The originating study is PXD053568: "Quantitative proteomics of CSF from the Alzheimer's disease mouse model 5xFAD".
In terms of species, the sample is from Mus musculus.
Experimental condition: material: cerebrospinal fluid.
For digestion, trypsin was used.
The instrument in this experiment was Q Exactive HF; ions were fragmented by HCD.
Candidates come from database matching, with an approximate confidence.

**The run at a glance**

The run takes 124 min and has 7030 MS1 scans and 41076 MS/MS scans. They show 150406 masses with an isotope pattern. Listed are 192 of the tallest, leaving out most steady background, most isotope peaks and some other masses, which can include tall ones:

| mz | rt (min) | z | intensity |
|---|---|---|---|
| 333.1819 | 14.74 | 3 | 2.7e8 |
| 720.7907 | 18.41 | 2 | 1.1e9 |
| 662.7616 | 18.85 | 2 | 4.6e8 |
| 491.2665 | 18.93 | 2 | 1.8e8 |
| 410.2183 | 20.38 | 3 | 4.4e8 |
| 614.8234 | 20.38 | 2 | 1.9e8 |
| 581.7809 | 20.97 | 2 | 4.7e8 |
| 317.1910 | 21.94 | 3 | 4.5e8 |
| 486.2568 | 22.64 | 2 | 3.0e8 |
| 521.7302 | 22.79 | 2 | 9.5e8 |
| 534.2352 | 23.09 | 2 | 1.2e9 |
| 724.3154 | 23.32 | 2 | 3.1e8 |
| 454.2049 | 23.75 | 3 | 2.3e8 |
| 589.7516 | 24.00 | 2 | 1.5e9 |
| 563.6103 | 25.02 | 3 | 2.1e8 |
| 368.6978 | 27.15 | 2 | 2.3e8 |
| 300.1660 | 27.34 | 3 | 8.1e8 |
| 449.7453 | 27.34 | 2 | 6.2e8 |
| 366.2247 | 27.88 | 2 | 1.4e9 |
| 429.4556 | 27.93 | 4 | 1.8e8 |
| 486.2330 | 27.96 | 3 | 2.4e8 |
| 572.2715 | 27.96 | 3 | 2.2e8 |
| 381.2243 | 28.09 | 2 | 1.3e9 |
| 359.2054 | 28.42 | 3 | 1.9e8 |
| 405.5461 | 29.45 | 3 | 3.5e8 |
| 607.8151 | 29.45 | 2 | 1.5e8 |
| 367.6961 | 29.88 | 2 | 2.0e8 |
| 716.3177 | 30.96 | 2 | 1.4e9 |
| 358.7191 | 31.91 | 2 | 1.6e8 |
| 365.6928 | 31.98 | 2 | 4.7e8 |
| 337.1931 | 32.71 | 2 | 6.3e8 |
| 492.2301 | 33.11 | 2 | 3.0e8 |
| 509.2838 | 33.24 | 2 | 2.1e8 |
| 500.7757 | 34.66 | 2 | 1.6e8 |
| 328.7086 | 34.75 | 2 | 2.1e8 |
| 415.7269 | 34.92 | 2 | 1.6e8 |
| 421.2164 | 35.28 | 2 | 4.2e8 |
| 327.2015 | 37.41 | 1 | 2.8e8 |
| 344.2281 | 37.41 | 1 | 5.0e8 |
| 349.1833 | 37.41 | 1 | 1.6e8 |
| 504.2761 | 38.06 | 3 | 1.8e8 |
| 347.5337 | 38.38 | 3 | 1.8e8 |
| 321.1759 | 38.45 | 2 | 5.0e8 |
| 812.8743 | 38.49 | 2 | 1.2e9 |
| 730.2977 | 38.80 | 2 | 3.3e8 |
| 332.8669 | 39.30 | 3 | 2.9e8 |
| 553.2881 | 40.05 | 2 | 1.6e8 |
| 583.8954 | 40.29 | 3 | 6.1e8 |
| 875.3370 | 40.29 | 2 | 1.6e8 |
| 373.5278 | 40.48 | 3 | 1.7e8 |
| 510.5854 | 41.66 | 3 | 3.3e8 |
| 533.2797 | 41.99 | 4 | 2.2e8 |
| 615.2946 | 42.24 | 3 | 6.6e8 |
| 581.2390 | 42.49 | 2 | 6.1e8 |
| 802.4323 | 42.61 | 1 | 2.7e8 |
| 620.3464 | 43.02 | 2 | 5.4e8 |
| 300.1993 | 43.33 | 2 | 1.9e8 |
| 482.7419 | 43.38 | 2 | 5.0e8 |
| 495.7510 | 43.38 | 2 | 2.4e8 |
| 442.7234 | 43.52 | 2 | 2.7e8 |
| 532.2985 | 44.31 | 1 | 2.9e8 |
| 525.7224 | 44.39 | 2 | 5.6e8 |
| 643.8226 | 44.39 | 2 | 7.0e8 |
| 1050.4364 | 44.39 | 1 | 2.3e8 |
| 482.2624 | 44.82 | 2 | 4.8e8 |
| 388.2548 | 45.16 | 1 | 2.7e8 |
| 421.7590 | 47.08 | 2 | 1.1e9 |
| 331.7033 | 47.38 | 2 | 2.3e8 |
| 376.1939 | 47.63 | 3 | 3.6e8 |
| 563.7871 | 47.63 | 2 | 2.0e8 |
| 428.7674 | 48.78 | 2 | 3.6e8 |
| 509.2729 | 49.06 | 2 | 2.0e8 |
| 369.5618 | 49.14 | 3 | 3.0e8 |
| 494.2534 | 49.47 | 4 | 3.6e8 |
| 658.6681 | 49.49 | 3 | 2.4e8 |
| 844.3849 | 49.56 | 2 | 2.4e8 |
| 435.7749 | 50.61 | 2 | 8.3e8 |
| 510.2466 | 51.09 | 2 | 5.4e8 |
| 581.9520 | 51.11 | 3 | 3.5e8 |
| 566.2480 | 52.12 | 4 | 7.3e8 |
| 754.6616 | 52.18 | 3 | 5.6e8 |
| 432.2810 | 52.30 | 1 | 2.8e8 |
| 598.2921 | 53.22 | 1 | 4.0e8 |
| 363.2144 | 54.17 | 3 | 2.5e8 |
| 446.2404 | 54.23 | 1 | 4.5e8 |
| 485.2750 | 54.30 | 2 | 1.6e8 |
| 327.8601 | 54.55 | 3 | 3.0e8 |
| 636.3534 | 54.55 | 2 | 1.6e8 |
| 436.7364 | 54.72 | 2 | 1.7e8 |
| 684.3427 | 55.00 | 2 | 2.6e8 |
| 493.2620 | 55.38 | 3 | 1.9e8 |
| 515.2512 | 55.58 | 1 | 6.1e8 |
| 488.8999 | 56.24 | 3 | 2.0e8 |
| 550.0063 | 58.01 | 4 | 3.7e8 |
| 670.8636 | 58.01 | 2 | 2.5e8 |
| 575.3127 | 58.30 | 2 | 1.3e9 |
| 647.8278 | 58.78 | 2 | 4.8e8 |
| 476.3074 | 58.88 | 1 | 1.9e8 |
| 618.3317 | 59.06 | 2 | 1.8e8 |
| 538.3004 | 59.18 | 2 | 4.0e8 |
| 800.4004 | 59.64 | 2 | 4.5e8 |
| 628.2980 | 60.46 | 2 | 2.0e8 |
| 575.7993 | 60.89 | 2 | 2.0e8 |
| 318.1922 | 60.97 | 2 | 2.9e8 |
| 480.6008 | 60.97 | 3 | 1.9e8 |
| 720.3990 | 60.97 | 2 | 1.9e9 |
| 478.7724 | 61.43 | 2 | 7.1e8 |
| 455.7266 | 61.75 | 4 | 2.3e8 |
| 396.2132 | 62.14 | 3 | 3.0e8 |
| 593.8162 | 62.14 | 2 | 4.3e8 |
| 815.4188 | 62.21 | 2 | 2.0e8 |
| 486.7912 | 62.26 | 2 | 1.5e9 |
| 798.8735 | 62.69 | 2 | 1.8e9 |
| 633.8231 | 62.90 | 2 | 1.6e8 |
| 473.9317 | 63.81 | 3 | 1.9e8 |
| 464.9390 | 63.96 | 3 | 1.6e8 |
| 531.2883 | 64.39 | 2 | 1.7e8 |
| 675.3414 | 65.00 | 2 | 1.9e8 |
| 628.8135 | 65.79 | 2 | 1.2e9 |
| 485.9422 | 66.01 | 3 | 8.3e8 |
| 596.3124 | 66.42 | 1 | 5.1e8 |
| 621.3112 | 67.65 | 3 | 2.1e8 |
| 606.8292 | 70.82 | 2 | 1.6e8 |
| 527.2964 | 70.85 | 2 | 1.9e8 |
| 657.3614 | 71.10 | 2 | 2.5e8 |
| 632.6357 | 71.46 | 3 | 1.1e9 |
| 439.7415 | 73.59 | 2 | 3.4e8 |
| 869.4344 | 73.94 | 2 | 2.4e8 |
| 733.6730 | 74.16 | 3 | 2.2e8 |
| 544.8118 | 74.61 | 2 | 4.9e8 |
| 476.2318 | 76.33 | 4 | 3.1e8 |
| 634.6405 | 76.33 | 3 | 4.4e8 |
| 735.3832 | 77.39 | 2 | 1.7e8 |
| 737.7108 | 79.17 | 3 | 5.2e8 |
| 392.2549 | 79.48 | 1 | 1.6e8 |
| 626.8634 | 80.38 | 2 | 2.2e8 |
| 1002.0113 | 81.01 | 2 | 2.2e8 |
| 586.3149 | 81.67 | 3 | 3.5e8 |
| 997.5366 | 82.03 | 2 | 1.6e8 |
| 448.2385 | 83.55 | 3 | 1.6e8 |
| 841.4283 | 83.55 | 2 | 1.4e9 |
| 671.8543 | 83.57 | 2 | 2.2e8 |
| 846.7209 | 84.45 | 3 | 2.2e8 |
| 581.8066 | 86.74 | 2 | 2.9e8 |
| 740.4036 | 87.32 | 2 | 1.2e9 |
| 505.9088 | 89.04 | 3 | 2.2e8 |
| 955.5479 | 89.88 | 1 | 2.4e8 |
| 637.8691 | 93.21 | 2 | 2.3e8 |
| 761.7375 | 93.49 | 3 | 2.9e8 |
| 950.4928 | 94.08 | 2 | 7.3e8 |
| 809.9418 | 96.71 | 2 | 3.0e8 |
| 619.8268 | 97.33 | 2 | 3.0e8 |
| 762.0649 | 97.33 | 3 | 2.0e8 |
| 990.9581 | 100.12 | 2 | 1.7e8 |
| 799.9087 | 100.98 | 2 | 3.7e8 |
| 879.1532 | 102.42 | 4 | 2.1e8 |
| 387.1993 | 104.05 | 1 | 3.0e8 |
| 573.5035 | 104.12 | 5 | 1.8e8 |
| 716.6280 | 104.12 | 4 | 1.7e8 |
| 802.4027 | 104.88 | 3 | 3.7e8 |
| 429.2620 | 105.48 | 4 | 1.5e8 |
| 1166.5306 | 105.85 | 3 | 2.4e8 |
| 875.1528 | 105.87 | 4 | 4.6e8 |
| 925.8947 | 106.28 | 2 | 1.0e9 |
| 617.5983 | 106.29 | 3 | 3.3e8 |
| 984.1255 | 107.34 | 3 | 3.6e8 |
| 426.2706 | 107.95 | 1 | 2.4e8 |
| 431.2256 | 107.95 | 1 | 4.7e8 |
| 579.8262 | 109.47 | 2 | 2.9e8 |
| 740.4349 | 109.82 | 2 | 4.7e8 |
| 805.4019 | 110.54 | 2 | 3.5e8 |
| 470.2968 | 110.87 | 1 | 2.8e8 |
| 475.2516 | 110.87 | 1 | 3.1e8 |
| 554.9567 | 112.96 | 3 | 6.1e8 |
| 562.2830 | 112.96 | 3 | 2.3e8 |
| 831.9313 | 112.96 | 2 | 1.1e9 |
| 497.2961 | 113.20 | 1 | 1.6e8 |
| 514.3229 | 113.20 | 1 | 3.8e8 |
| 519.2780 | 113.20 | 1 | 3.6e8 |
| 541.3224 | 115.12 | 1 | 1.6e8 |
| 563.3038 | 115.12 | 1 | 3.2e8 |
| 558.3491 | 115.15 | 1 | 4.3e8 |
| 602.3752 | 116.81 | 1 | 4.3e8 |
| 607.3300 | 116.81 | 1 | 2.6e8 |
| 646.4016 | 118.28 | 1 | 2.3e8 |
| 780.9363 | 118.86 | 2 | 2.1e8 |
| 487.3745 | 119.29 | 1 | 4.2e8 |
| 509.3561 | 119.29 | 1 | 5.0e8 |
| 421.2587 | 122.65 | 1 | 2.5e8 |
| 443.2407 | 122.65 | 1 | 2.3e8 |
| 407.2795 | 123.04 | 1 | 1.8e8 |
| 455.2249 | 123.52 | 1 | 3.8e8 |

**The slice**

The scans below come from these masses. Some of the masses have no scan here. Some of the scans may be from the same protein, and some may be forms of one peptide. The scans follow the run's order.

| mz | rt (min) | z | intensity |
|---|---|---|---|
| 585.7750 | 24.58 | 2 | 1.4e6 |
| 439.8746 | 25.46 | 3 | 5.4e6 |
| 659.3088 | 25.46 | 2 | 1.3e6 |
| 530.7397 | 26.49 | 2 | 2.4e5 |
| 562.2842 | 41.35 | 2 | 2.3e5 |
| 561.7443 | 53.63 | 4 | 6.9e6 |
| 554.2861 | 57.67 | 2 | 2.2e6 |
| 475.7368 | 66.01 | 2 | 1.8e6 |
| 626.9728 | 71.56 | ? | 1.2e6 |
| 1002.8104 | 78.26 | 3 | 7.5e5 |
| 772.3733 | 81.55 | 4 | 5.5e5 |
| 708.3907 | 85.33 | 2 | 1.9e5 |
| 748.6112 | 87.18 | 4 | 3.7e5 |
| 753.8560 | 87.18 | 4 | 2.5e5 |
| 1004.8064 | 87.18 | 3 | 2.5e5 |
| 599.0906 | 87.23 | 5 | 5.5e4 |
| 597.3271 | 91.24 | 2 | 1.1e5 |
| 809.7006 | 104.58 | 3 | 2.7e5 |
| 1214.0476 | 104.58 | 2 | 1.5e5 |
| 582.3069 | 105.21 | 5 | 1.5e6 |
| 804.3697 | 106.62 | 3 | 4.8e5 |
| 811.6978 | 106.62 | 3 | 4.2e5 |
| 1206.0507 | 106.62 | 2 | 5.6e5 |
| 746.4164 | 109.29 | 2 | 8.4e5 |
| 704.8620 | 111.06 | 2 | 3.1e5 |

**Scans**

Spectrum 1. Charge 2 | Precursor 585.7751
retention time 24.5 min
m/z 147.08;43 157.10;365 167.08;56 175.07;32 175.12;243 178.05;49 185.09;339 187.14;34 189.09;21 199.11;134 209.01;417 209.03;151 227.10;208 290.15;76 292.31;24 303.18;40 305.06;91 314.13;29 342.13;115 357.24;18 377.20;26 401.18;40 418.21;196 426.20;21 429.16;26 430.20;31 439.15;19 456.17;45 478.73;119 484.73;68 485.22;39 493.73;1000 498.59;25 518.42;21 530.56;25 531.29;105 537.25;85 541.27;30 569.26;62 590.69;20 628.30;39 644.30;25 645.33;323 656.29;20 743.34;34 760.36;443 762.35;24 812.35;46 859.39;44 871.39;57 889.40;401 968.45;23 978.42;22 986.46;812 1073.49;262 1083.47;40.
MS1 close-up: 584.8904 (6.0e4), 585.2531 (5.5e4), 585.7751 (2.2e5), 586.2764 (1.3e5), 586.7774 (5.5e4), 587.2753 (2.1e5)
Proposed peptide: PSPEDNIQDR - 99%
Peak annotations: 157.10 a2+, 167.08 b2-H2O+, 175.12 y1+, 185.09 b2+, 199.11 internal PE-CO, 227.10 internal PE, 290.15 y2+, 314.13 internal SPE, 342.13 internal PED, 401.18 y3-NH3+, 418.21 y3+, 429.16 internal SPED, 456.17 internal PEDN, 484.73 y8-H2O++, 485.22 y8-NH3++, 493.73 y8++, 531.29 y4+, 537.25 y9++, 569.26 internal PEDNI, 628.30 y5-NH3+, 645.33 y5+, 743.34 y6-NH3+, 760.36 y6+, 871.39 y7-H2O+, 889.40 y7+, 968.45 y8-H2O+, 978.42 b9-H2O+, 986.46 y8+, 1073.49 y9+

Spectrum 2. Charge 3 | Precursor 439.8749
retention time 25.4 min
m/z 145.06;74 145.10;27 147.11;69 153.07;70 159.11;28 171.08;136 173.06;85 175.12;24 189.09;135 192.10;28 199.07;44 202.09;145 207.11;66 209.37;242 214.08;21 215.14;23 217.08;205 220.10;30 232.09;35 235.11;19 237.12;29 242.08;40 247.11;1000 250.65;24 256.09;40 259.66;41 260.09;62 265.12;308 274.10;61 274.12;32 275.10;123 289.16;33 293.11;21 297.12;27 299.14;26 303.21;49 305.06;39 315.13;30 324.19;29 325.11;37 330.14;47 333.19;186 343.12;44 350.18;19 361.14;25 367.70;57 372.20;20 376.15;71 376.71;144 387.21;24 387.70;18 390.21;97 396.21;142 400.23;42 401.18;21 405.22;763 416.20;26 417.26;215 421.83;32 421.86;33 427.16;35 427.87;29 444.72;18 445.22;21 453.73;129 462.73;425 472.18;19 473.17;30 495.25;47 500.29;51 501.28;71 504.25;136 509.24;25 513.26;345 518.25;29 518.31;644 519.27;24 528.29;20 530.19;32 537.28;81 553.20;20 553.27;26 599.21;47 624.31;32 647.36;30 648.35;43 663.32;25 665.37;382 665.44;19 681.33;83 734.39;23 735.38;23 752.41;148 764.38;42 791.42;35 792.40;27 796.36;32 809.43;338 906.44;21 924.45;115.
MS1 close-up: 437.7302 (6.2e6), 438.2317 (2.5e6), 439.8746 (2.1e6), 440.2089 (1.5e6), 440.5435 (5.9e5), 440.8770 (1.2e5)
Proposed peptide: EYTDGSFTNRK - 99%
Peak annotations: 145.06 internal GS, 147.11 y1+, 173.06 internal DG, 189.09 internal TD-CO, 199.07 internal TD-H2O, 207.11 internal SF-CO, 217.08 internal TD, 235.11 internal SF, 242.08 internal DGS-H2O, 250.65 y4-H2O++, 256.09 internal TDG-H2O, 259.66 y4++, 260.09 internal DGS, 265.12 a2+, 274.10 internal TDG, 275.10 b2-H2O+, 293.11 b2+, 303.21 y2+, 324.19 y5-H2O++, 333.19 y5++, 361.14 internal TDGS, 367.70 y6-H2O++, 372.20 internal TNR, 376.15 b3-H2O+, 376.71 y6++, 396.21 y7-H2O++, 400.23 y3-NH3+, 405.22 y7++, 417.26 y3+, 453.73 y8-H2O++, 462.73 y8++, 500.29 y4-H2O+, 501.28 y4-NH3+, 504.25 y9-H2O++, 513.26 y9++, 518.31 y4+, 519.27 internal FTNR, 647.36 y5-H2O+, 648.35 y5-NH3+, 665.37 y5+, 734.39 y6-H2O+, 735.38 y6-NH3+, 752.41 y6+, 791.42 y7-H2O+, 792.40 y7-NH3+, 809.43 y7+, 906.44 y8-H2O+, 924.45 y8+

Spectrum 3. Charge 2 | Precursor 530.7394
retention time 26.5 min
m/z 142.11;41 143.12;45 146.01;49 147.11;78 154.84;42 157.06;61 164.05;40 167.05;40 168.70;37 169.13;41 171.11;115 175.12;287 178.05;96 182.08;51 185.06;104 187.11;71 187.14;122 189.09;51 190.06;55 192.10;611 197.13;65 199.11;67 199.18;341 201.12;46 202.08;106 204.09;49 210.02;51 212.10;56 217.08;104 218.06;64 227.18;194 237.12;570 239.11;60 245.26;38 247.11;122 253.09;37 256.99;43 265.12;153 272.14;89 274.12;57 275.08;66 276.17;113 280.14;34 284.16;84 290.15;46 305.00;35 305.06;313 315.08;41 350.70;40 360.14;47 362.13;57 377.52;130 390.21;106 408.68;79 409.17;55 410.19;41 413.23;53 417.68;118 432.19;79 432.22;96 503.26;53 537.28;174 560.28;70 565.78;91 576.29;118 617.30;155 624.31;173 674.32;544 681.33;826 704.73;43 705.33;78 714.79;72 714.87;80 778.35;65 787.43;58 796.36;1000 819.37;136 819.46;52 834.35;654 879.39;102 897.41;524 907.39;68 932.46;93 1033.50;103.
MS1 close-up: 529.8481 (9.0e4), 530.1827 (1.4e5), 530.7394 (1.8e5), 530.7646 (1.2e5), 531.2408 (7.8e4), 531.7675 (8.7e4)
Proposed peptide: YTDGSFTNR - 99%
Peak annotations: 175.12 y1+, 237.12 a2+, 247.11 b2-H2O+, 265.12 b2+, 272.14 y2-NH3+, 362.13 b3-H2O+, 390.21 y3+, 537.28 y4+, 624.31 y5+, 681.33 y6+, 778.35 y7-H2O+, 796.36 y7+, 879.39 y8-H2O+, 897.41 y8+

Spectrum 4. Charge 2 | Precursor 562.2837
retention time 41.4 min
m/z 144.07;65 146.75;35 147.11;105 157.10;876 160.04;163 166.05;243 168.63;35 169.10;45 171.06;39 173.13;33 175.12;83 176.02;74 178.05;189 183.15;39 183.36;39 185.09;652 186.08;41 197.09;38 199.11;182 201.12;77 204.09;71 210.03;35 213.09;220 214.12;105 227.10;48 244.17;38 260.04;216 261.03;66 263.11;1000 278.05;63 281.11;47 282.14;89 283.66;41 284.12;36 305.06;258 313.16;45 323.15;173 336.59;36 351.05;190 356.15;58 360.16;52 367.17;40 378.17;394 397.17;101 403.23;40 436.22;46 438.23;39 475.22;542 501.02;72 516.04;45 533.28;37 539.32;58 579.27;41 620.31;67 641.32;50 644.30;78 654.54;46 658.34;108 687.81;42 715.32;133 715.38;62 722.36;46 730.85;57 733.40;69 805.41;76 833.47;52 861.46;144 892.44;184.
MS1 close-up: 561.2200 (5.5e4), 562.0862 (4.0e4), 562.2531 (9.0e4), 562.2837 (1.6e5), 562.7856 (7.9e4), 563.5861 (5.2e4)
Proposed peptide: GQHPLSIQPM[+15.9949] - 98%
Peak annotations: 166.05 y1+, 199.11 y2-CH4SO+, 263.11 y2+, 323.15 b3+, 533.28 b5+, 539.32 internal PLSIQ, 620.31 b6+, 715.38 b7-H2O+, 733.40 b7+, 833.47 a8+, 861.46 b8+

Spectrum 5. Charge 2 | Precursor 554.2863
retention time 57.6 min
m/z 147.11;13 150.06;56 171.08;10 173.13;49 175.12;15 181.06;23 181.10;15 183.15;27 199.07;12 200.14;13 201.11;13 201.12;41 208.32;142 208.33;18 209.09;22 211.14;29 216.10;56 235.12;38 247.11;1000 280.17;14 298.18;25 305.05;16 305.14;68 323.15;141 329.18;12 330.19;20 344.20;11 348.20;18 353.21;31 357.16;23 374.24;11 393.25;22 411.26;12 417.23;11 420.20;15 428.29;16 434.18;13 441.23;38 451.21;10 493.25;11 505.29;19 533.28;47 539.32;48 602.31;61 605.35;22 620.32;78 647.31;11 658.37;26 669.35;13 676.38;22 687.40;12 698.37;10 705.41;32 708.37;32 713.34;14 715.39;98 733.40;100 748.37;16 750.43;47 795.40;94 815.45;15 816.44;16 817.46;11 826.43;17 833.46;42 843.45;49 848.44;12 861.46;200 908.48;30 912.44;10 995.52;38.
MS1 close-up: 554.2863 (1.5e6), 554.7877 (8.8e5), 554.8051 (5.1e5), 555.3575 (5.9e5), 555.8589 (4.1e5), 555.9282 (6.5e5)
Relative to scan 4, this peptide measures about 15.99 Da lighter. Recurring here: that scan's b3+, b5+, b6+, b7+ and b8+. Moved by the same mass: scan 4's y1+ to 150.06, y2+ to 247.11.
Proposed peptide: GQHPLSIQPM - 99%
Peak annotations: 150.06 y1+, 173.13 internal LS-CO, 183.15 internal PL-CO, 201.12 internal LS, 211.14 internal PL, 235.12 internal HP, 247.11 y2+, 280.17 internal PLS-H2O, 298.18 internal PLS, 305.14 b3-H2O+, 323.15 b3+, 329.18 internal SIQ, 348.20 internal HPL, 357.16 y3-H2O+, 411.26 internal PLSI, 420.20 b4+, 505.29 a5+, 533.28 b5+, 539.32 internal PLSIQ, 602.31 b6-H2O+, 620.32 b6+, 705.41 a7+, 715.39 b7-H2O+, 733.40 b7+, 833.46 a8+, 843.45 b8-H2O+, 861.46 b8+

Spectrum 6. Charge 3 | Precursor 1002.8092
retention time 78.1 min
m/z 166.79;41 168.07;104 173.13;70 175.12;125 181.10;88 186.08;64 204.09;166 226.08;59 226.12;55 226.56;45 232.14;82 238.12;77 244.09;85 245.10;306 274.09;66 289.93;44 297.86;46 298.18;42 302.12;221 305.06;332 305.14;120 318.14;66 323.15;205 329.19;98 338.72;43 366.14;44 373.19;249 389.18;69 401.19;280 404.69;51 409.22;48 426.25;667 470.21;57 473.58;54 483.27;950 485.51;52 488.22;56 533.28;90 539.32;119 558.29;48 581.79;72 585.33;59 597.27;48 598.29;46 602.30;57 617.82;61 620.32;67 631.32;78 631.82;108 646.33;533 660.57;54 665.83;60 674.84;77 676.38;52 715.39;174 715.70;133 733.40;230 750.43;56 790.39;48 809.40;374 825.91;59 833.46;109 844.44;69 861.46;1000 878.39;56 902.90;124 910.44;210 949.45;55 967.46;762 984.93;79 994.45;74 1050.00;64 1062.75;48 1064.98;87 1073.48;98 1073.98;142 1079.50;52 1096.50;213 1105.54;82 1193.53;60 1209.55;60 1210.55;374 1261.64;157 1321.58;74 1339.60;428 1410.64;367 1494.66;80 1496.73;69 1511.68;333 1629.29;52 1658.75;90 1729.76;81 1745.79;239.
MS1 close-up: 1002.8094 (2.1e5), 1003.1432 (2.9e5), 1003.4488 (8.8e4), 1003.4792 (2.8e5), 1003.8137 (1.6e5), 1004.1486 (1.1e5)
Against scan 4, this peptide measures about 1882.85 Da heavier. Shared peaks include that scan's b3+, b5+, b6+, b7+ and b8+.
Proposed peptide: GQHPLSIQPM[+15.9949]GVSFTAENEGTYYGPPGR - 99%
Peak annotations: 175.12 y1+, 226.08 internal EN-H2O, 226.12 internal QP, 232.14 y2+, 244.09 internal EN, 245.10 internal PM[+15.9949], 298.18 internal PLS, 302.12 internal PM[+15.9949]G, 305.14 b3-H2O+, 318.14 internal YGP, 323.15 b3+, 329.19 y3+, 401.19 internal PM[+15.9949]GV, 409.22 y4-NH3+, 426.25 y4+, 483.27 y5+, 488.22 internal PM[+15.9949]GVS, 533.28 b5+, 539.32 internal PLSIQ, 581.79 b11++, 597.27 y11-NH3++, 602.30 b6-H2O+, 620.32 b6+, 631.32 b12++, 631.82 b12++ 13C, 646.33 y6+, 665.83 b13-H2O++, 674.84 b13++, 715.39 b7-H2O+, 733.40 b7+, 809.40 y7+, 833.46 a8+, 861.46 b8+, 910.44 y8+, 949.45 y9-H2O+, 967.46 y9+, 1064.98 y20-NH3++, 1073.48 y20++, 1073.98 y20++ 13C, 1096.50 y10+, 1105.54 b10+, 1193.53 y11-NH3+, 1210.55 y11+, 1261.64 b12+, 1321.58 y12-H2O+, 1339.60 y12+, 1410.64 y13+, 1494.66 y14-NH3+, 1511.68 y14+, 1658.75 y15+, 1745.79 y16+

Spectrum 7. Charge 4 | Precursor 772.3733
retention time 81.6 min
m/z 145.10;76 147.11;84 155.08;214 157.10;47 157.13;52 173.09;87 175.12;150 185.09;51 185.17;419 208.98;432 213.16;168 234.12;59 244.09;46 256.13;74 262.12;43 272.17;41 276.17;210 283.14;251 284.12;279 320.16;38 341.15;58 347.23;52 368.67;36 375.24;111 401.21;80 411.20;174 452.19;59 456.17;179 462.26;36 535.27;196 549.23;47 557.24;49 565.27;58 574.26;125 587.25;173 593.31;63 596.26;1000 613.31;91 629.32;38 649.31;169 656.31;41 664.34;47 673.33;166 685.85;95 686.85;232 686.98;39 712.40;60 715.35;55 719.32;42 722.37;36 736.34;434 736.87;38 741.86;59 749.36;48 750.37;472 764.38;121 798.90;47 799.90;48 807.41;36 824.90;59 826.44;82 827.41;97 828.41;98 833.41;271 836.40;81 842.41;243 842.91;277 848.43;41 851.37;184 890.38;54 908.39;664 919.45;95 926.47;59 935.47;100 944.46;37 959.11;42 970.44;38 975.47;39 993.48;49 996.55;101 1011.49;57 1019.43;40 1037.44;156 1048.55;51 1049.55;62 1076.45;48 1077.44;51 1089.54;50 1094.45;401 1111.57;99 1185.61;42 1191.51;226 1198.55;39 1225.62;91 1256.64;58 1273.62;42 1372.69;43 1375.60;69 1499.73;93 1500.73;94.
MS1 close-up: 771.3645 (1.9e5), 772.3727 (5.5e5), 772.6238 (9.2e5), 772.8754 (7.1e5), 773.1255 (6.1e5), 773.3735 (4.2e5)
Proposed peptide: VLPGQQYVYVLHANEPSPGEGDSNC[+57.0215]VTR - 99%
Peak annotations: 155.08 internal PG, 157.10 internal PS-CO, 175.12 y1+, 185.09 internal PS, 185.17 a2+, 213.16 b2+, 244.09 internal NE, 276.17 y2+, 283.14 internal PGQ, 284.12 internal PGE, 341.15 internal NEP, 368.67 y6++, 375.24 y3+, 411.20 internal PGQQ, 452.19 internal HANE, 456.17 internal PGEGD, 535.27 y4+, 574.26 internal PGQQY, 587.25 y11-H2O++, 596.26 y11++, 649.31 y5+, 673.33 internal PGQQYV, 736.34 y6+, 851.37 y7+, 890.38 y8-H2O+, 908.39 y8+, 970.44 y18++, 1019.43 y9-H2O+, 1037.44 y9+, 1048.55 b9+, 1049.55 b9+ 13C, 1076.45 y10-H2O+, 1094.45 y10+, 1191.51 y11+, 1375.60 y13+

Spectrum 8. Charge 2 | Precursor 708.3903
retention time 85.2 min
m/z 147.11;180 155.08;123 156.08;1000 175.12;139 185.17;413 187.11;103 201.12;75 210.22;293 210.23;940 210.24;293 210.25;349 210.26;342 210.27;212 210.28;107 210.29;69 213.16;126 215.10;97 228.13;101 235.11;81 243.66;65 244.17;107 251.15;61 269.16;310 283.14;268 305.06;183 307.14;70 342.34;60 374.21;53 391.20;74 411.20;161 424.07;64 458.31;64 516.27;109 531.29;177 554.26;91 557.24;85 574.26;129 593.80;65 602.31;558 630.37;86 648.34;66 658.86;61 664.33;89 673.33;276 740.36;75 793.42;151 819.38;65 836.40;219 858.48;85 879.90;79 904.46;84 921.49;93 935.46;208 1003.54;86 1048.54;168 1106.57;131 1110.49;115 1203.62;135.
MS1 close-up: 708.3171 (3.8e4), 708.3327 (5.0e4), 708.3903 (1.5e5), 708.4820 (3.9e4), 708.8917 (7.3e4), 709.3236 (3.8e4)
Proposed peptide: VLPGQQYVYVLH - 99%
Peak annotations: 156.08 y1+, 185.17 a2+, 213.16 b2+, 251.15 y2-H2O+, 269.16 y2+, 283.14 internal PGQ, 391.20 internal QYV, 411.20 internal PGQQ, 531.29 y4+, 554.26 internal QYVY, 574.26 internal PGQQY, 593.80 y10-NH3++, 602.31 y10++, 630.37 y5+, 658.86 y11++, 673.33 internal PGQQYV, 793.42 y6+, 904.46 y7-NH3+, 921.49 y7+, 1048.54 b9+, 1106.57 y9+, 1203.62 y10+

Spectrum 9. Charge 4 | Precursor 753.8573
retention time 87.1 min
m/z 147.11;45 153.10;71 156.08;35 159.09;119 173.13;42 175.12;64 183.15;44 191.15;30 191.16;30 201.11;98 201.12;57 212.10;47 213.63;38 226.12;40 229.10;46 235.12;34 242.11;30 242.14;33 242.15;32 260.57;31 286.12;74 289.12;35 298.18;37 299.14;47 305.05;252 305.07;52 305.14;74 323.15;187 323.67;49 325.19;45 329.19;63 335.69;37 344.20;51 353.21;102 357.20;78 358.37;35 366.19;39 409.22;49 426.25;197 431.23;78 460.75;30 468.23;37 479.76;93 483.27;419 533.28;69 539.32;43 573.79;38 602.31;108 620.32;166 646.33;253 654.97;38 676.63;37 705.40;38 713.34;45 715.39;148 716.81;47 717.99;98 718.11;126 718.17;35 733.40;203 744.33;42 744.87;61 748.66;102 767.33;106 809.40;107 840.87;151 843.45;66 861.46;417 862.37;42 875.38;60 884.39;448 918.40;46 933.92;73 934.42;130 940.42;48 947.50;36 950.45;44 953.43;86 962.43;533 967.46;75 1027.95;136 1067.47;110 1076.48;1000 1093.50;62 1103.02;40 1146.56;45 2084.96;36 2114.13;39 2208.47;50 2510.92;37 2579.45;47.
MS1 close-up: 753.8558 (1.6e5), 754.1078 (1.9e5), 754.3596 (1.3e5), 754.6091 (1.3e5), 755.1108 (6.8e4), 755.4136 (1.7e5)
Against scan 6, this peptide measures about 5.99 Da heavier. Recurring here: scan 6's b8+, y1+, y3+, y4+, y5+, y6+, y7+ and y9+. Moved by the same mass, divided by the ion's charge: that scan's y20++ to 1076.48.
Proposed peptide: GQHPLSIQPMGVSFTAENEGTYYGPPGR plus a sodium ion in place of a proton (+21.982 Da), site not determined - 90%
Peak annotations: 173.13 internal LS-CO, 175.12 y1+, 201.11 internal PM-CO, 201.12 internal LS, 213.63 y4++, 226.12 internal QP, 229.10 internal PM, 235.12 internal HP, 242.14 y5++, 242.15 internal IQ, 286.12 internal PMG, 298.18 internal PLS, 305.14 b3-H2O+, 323.15 b3+, 323.67 y6++, 329.19 y3+, 409.22 y4-NH3+, 426.25 y4+, 431.23 b8++, 479.76 b9++, 483.27 y5+, 533.28 b5+, 539.32 internal PLSIQ, 573.79 b11++, 602.31 b6-H2O+, 620.32 b6+, 646.33 y6+, 705.40 a7+, 715.39 b7-H2O+, 716.81 y13++, 733.40 b7+, 767.33 y14++, 809.40 y7+, 840.87 y15++, 843.45 b8-H2O+, 861.46 b8+, 875.38 y16-H2O++, 884.39 y16++, 933.92 y17++, 934.42 y17++ 13C, 950.45 y9-NH3+, 953.43 y18-H2O++, 962.43 y18++, 967.46 y9+, 1027.95 y19++, 1067.47 y20-H2O++, 1076.48 y20++, 1093.50 b21-H2O++, 1146.56 b11+, 2084.96 b20-H2O+

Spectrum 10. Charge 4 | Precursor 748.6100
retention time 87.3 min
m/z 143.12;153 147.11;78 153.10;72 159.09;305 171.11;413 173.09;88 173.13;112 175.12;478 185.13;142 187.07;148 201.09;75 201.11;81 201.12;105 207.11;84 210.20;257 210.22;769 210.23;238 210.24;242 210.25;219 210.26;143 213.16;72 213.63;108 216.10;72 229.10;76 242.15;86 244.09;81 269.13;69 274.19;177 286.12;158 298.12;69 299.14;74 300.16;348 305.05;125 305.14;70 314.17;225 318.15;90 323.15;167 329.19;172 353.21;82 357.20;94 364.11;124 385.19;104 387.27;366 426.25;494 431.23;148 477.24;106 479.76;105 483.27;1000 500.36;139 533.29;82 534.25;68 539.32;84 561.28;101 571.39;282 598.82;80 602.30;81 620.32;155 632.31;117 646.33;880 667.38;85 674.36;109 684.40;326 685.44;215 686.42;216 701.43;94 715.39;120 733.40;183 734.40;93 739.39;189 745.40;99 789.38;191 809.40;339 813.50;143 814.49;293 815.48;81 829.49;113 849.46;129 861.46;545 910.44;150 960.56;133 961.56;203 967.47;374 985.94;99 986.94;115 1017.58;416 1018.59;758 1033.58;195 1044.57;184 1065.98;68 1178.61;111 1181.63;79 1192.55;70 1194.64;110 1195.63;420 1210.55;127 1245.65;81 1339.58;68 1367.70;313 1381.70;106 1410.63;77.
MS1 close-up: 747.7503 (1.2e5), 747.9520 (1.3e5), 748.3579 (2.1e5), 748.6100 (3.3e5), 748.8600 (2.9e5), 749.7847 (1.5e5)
Proposed peptide: GQHPLSIQPMGVSFTAENEGTYYGPPGR selected as M+1 - 99%
Peak annotations: 175.12 y1+, 213.63 y4++, 286.12 internal PMG, 305.14 b3-H2O+, 318.15 internal YGP, 323.15 b3+, 329.19 y3+, 385.19 internal PMGV, 426.25 y4+, 431.23 b8++, 479.76 b9++, 483.27 y5+, 533.29 b5+, 539.32 internal PLSIQ, 602.30 b6-H2O+, 620.32 b6+, 646.33 y6+, 715.39 b7-H2O+, 733.40 b7+, 809.40 y7+, 861.46 b8+, 910.44 y8+, 967.47 y9+, 1192.55 y11-H2O+, 1210.55 y11+, 1245.65 b12+, 1339.58 y12+, 1410.63 y13+

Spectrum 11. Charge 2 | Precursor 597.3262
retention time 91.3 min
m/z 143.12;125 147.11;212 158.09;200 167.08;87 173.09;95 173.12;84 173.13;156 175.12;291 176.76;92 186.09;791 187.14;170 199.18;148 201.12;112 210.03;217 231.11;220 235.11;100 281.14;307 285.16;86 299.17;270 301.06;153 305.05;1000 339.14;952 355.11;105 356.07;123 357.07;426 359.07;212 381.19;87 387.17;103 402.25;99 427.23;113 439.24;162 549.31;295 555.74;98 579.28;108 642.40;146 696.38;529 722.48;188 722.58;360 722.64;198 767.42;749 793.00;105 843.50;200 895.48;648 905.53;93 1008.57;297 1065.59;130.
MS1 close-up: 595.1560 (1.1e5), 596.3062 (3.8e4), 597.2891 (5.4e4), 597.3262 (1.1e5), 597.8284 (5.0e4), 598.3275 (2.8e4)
Proposed peptide: [+57.0215]-AGLQAFFQVR - 85%
Peak annotations: 158.09 a2+, 175.12 y1+, 186.09 b2+, 299.17 b3+, 402.25 y3+, 427.23 b4+, 549.31 y4+, 696.38 y5+, 767.42 y6+, 895.48 y7+, 1008.57 y8+, 1065.59 y9+

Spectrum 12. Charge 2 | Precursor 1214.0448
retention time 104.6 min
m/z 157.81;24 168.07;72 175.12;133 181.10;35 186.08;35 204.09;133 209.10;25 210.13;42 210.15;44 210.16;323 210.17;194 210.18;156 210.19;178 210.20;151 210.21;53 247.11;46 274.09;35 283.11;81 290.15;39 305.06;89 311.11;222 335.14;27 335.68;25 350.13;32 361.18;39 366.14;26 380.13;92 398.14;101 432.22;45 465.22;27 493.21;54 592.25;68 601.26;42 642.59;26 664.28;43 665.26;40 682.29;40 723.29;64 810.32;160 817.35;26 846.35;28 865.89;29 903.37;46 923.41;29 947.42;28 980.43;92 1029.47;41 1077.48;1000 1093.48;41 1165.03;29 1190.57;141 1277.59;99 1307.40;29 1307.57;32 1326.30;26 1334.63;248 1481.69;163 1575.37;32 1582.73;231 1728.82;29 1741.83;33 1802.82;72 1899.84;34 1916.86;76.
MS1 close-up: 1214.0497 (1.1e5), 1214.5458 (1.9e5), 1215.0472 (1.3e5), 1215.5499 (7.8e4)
Proposed peptide: M[+15.9949]YSINGYTFGSLPGLSMC[+57.0215]AADR - 99%
Peak annotations: 175.12 y1+, 247.11 b2-CH4SO+, 283.11 a2+, 290.15 y2+, 311.11 b2+, 335.14 internal NGY, 361.18 y3+, 380.13 b3-H2O+, 398.14 b3+, 432.22 y4+, 493.21 b4-H2O+, 592.25 y5+, 664.28 b6-H2O+, 665.26 b6-NH3+, 682.29 b6+, 723.29 y6+, 810.32 y7+, 923.41 y8+, 980.43 y9+, 1029.47 b9-CH4SO+, 1077.48 y10+, 1190.57 y11+, 1277.59 y12+, 1334.63 y13+, 1481.69 y14+, 1582.73 y15+, 1802.82 y17+, 1899.84 y18-NH3+, 1916.86 y18+

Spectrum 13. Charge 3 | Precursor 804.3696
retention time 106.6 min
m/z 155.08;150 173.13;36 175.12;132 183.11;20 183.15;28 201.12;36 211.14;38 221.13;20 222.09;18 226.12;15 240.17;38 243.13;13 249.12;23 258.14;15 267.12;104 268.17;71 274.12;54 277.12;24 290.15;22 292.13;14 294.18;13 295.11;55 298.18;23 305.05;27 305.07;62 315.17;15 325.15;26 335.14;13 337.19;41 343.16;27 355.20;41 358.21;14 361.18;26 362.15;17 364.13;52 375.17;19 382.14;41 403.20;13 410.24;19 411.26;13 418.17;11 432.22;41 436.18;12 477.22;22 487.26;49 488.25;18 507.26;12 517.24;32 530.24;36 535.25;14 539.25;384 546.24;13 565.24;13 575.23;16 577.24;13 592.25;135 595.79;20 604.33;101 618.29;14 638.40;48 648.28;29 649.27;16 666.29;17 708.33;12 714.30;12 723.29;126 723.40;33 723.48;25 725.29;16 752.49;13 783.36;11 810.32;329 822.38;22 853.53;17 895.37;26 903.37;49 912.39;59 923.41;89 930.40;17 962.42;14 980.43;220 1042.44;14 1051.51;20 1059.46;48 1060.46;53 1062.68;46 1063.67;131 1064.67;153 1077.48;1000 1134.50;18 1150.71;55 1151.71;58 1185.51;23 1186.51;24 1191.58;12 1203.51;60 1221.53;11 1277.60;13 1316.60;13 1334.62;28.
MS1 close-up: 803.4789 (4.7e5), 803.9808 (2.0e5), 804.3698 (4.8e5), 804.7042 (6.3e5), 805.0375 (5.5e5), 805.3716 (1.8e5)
Compared with scan 12, the neutral mass is about 15.99 Da lighter. The peaks in common include scan 12's y3+, y4+, y5+, y6+, y7+, y8+, y9+ and y12+. Shifted by that mass: scan 12's b2+ to 295.11, b3+ to 382.14, b6+ to 666.29.
Proposed peptide: MYSINGYTFGSLPGLSMC[+57.0215]AADR - 99%
Peak annotations: 155.08 internal PG, 173.13 internal SI-CO, 175.12 y1+, 183.11 internal SI-H2O, 183.15 internal LP-CO, 201.12 internal SI, 211.14 internal LP, 221.13 internal TF-CO, 249.12 internal TF, 258.14 internal GSL, 267.12 a2+, 268.17 internal LPG, 274.12 internal FGS-H2O, 290.15 y2+, 292.13 internal FGS, 295.11 b2+, 298.18 internal SLP, 315.17 internal SIN, 335.14 internal NGY, 355.20 internal GSLP, 361.18 y3+, 362.15 y6++, 364.13 b3-H2O+, 382.14 b3+, 432.22 y4+, 436.18 internal NGYT, 477.22 b4-H2O+, 530.24 y10-H2O++, 539.25 y10++, 575.23 y5-NH3+, 592.25 y5+, 595.79 y11++, 648.28 b6-H2O+, 666.29 b6+, 723.29 y6+, 783.36 y15-NH3++, 810.32 y7+, 912.39 b8-H2O+, 923.41 y8+, 930.40 b8+, 962.42 y9-H2O+, 980.43 y9+, 1059.46 b9-H2O+, 1060.46 b9-H2O+ 13C, 1077.48 b9+, 1134.50 b10+, 1203.51 b11-H2O+, 1221.53 b11+, 1277.60 y12+, 1316.60 b12-H2O+, 1334.62 b12+

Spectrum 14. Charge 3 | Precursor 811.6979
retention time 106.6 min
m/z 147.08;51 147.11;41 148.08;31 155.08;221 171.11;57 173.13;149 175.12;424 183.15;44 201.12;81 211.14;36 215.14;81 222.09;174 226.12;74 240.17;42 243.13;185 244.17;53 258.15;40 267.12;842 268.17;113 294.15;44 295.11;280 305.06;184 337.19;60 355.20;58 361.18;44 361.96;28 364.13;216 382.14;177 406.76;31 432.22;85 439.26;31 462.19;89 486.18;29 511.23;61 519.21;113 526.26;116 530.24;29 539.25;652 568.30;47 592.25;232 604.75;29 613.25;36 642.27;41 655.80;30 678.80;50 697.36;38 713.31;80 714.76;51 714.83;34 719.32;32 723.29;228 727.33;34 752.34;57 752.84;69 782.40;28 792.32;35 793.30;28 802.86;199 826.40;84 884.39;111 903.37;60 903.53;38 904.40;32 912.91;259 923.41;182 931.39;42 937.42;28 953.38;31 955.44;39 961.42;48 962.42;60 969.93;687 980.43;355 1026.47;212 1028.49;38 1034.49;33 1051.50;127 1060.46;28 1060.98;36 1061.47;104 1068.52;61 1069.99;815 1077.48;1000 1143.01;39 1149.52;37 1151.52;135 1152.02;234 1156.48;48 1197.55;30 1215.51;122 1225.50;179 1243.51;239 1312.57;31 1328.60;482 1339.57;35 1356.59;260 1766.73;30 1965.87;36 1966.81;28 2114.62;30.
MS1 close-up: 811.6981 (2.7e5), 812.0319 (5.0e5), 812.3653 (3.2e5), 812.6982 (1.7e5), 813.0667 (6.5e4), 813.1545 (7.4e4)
Proposed peptide: not identified

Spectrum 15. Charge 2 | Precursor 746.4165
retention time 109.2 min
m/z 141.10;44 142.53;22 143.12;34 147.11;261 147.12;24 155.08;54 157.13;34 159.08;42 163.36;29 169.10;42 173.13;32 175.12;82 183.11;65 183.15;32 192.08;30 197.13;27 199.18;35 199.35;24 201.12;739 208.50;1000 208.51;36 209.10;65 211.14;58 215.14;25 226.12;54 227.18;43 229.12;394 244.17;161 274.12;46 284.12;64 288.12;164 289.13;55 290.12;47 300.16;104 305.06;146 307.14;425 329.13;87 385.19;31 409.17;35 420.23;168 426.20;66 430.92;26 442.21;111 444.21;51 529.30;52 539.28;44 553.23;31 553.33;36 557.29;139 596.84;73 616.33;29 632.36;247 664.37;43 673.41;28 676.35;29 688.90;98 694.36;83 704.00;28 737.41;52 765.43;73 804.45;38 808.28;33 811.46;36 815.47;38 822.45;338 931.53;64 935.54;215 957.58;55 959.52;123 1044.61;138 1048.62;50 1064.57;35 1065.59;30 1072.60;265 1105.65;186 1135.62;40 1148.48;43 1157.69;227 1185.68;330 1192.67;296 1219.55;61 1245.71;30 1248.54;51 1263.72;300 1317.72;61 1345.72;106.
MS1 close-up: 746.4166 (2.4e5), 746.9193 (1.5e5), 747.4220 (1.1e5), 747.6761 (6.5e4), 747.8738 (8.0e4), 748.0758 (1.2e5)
Proposed peptide: no peptide assigned

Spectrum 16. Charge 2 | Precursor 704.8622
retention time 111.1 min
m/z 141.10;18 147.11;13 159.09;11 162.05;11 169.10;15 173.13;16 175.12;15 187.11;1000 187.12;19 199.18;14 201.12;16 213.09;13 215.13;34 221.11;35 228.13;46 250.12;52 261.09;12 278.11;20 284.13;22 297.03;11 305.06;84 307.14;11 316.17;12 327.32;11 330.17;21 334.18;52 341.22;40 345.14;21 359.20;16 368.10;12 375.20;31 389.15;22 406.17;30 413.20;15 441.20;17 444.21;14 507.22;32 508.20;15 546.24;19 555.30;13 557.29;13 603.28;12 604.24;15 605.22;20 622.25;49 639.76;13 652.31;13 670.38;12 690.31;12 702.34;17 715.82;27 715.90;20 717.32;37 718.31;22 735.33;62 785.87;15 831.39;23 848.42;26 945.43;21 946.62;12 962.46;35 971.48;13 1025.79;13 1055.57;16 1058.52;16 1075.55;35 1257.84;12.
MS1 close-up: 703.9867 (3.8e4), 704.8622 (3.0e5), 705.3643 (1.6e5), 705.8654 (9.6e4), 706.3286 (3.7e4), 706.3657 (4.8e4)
Proposed peptide: NYQTDIINLFPA - 99%
Peak annotations: 169.10 y2-H2O+, 187.11 y2+, 228.13 internal IN, 250.12 a2+, 261.09 b2-NH3+, 278.11 b2+, 316.17 y3-H2O+, 330.17 internal TDI, 334.18 y3+, 341.22 internal IIN, 345.14 internal QTD, 375.20 internal NLF, 389.15 b3-NH3+, 406.17 b3+, 507.22 b4+, 508.20 internal YQTD, 604.24 b5-H2O+, 605.22 b5-NH3+, 622.25 b5+, 717.32 b6-H2O+, 718.31 b6-NH3+, 735.33 b6+, 831.39 b7-NH3+, 848.42 b7+, 945.43 b8-NH3+, 962.46 b8+, 1058.52 b9-NH3+, 1075.55 b9+

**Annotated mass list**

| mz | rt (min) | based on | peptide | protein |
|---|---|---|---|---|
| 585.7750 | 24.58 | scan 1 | PSPEDNIQDR | Cp |
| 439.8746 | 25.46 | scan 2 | EYTDGSFTNRK | Cp |
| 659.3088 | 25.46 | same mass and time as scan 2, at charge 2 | EYTDGSFTNRK | Cp |
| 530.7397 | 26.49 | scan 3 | YTDGSFTNR | Cp |
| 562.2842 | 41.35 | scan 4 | GQHPLSIQPM[+15.9949] | Cp |
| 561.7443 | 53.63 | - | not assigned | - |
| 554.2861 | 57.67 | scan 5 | GQHPLSIQPM | Cp |
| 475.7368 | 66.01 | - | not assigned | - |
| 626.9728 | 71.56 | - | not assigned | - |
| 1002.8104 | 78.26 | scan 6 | GQHPLSIQPM[+15.9949]GVSFTAENEGTYYGPPGR | Cp |
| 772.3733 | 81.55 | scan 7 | VLPGQQYVYVLHANEPSPGEGDSNC[+57.0215]VTR | Cp |
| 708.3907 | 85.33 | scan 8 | VLPGQQYVYVLH | Cp |
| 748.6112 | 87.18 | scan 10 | GQHPLSIQPMGVSFTAENEGTYYGPPGR selected as M+1 | Cp |
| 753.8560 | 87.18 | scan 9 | GQHPLSIQPMGVSFTAENEGTYYGPPGR with a sodium ion in place of a proton (+21.982 Da) (unlocalised) | Cp |
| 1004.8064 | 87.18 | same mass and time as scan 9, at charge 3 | GQHPLSIQPMGVSFTAENEGTYYGPPGR with a sodium ion in place of a proton (+21.982 Da) (unlocalised) | Cp |
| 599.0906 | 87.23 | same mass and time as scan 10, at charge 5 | GQHPLSIQPMGVSFTAENEGTYYGPPGR selected as M+1 | Cp |
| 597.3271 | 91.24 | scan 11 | [+57.0215]-AGLQAFFQVR | Cp |
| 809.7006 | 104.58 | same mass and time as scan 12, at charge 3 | M[+15.9949]YSINGYTFGSLPGLSMC[+57.0215]AADR | Cp |
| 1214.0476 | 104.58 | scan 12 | M[+15.9949]YSINGYTFGSLPGLSMC[+57.0215]AADR | Cp |
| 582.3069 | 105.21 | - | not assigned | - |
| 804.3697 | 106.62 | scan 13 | MYSINGYTFGSLPGLSMC[+57.0215]AADR | Cp |
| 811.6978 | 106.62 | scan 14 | not assigned | - |
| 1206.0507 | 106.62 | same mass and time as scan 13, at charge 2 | MYSINGYTFGSLPGLSMC[+57.0215]AADR | Cp |
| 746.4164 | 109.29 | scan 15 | not assigned | - |
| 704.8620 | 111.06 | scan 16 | NYQTDIINLFPA | Cp |

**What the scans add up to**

- Scans 1, 2, 3, 4, 5, 6, 7, 8, 9, 10, 11, 12, 13 and 16: 10 peptides of Ceruloplasmin (Cp, Q61147). These scans cover residues 149-176, 258-279, 307-318, 345-354, 359-368, 426-436 and 468-495 of its 1061 residues.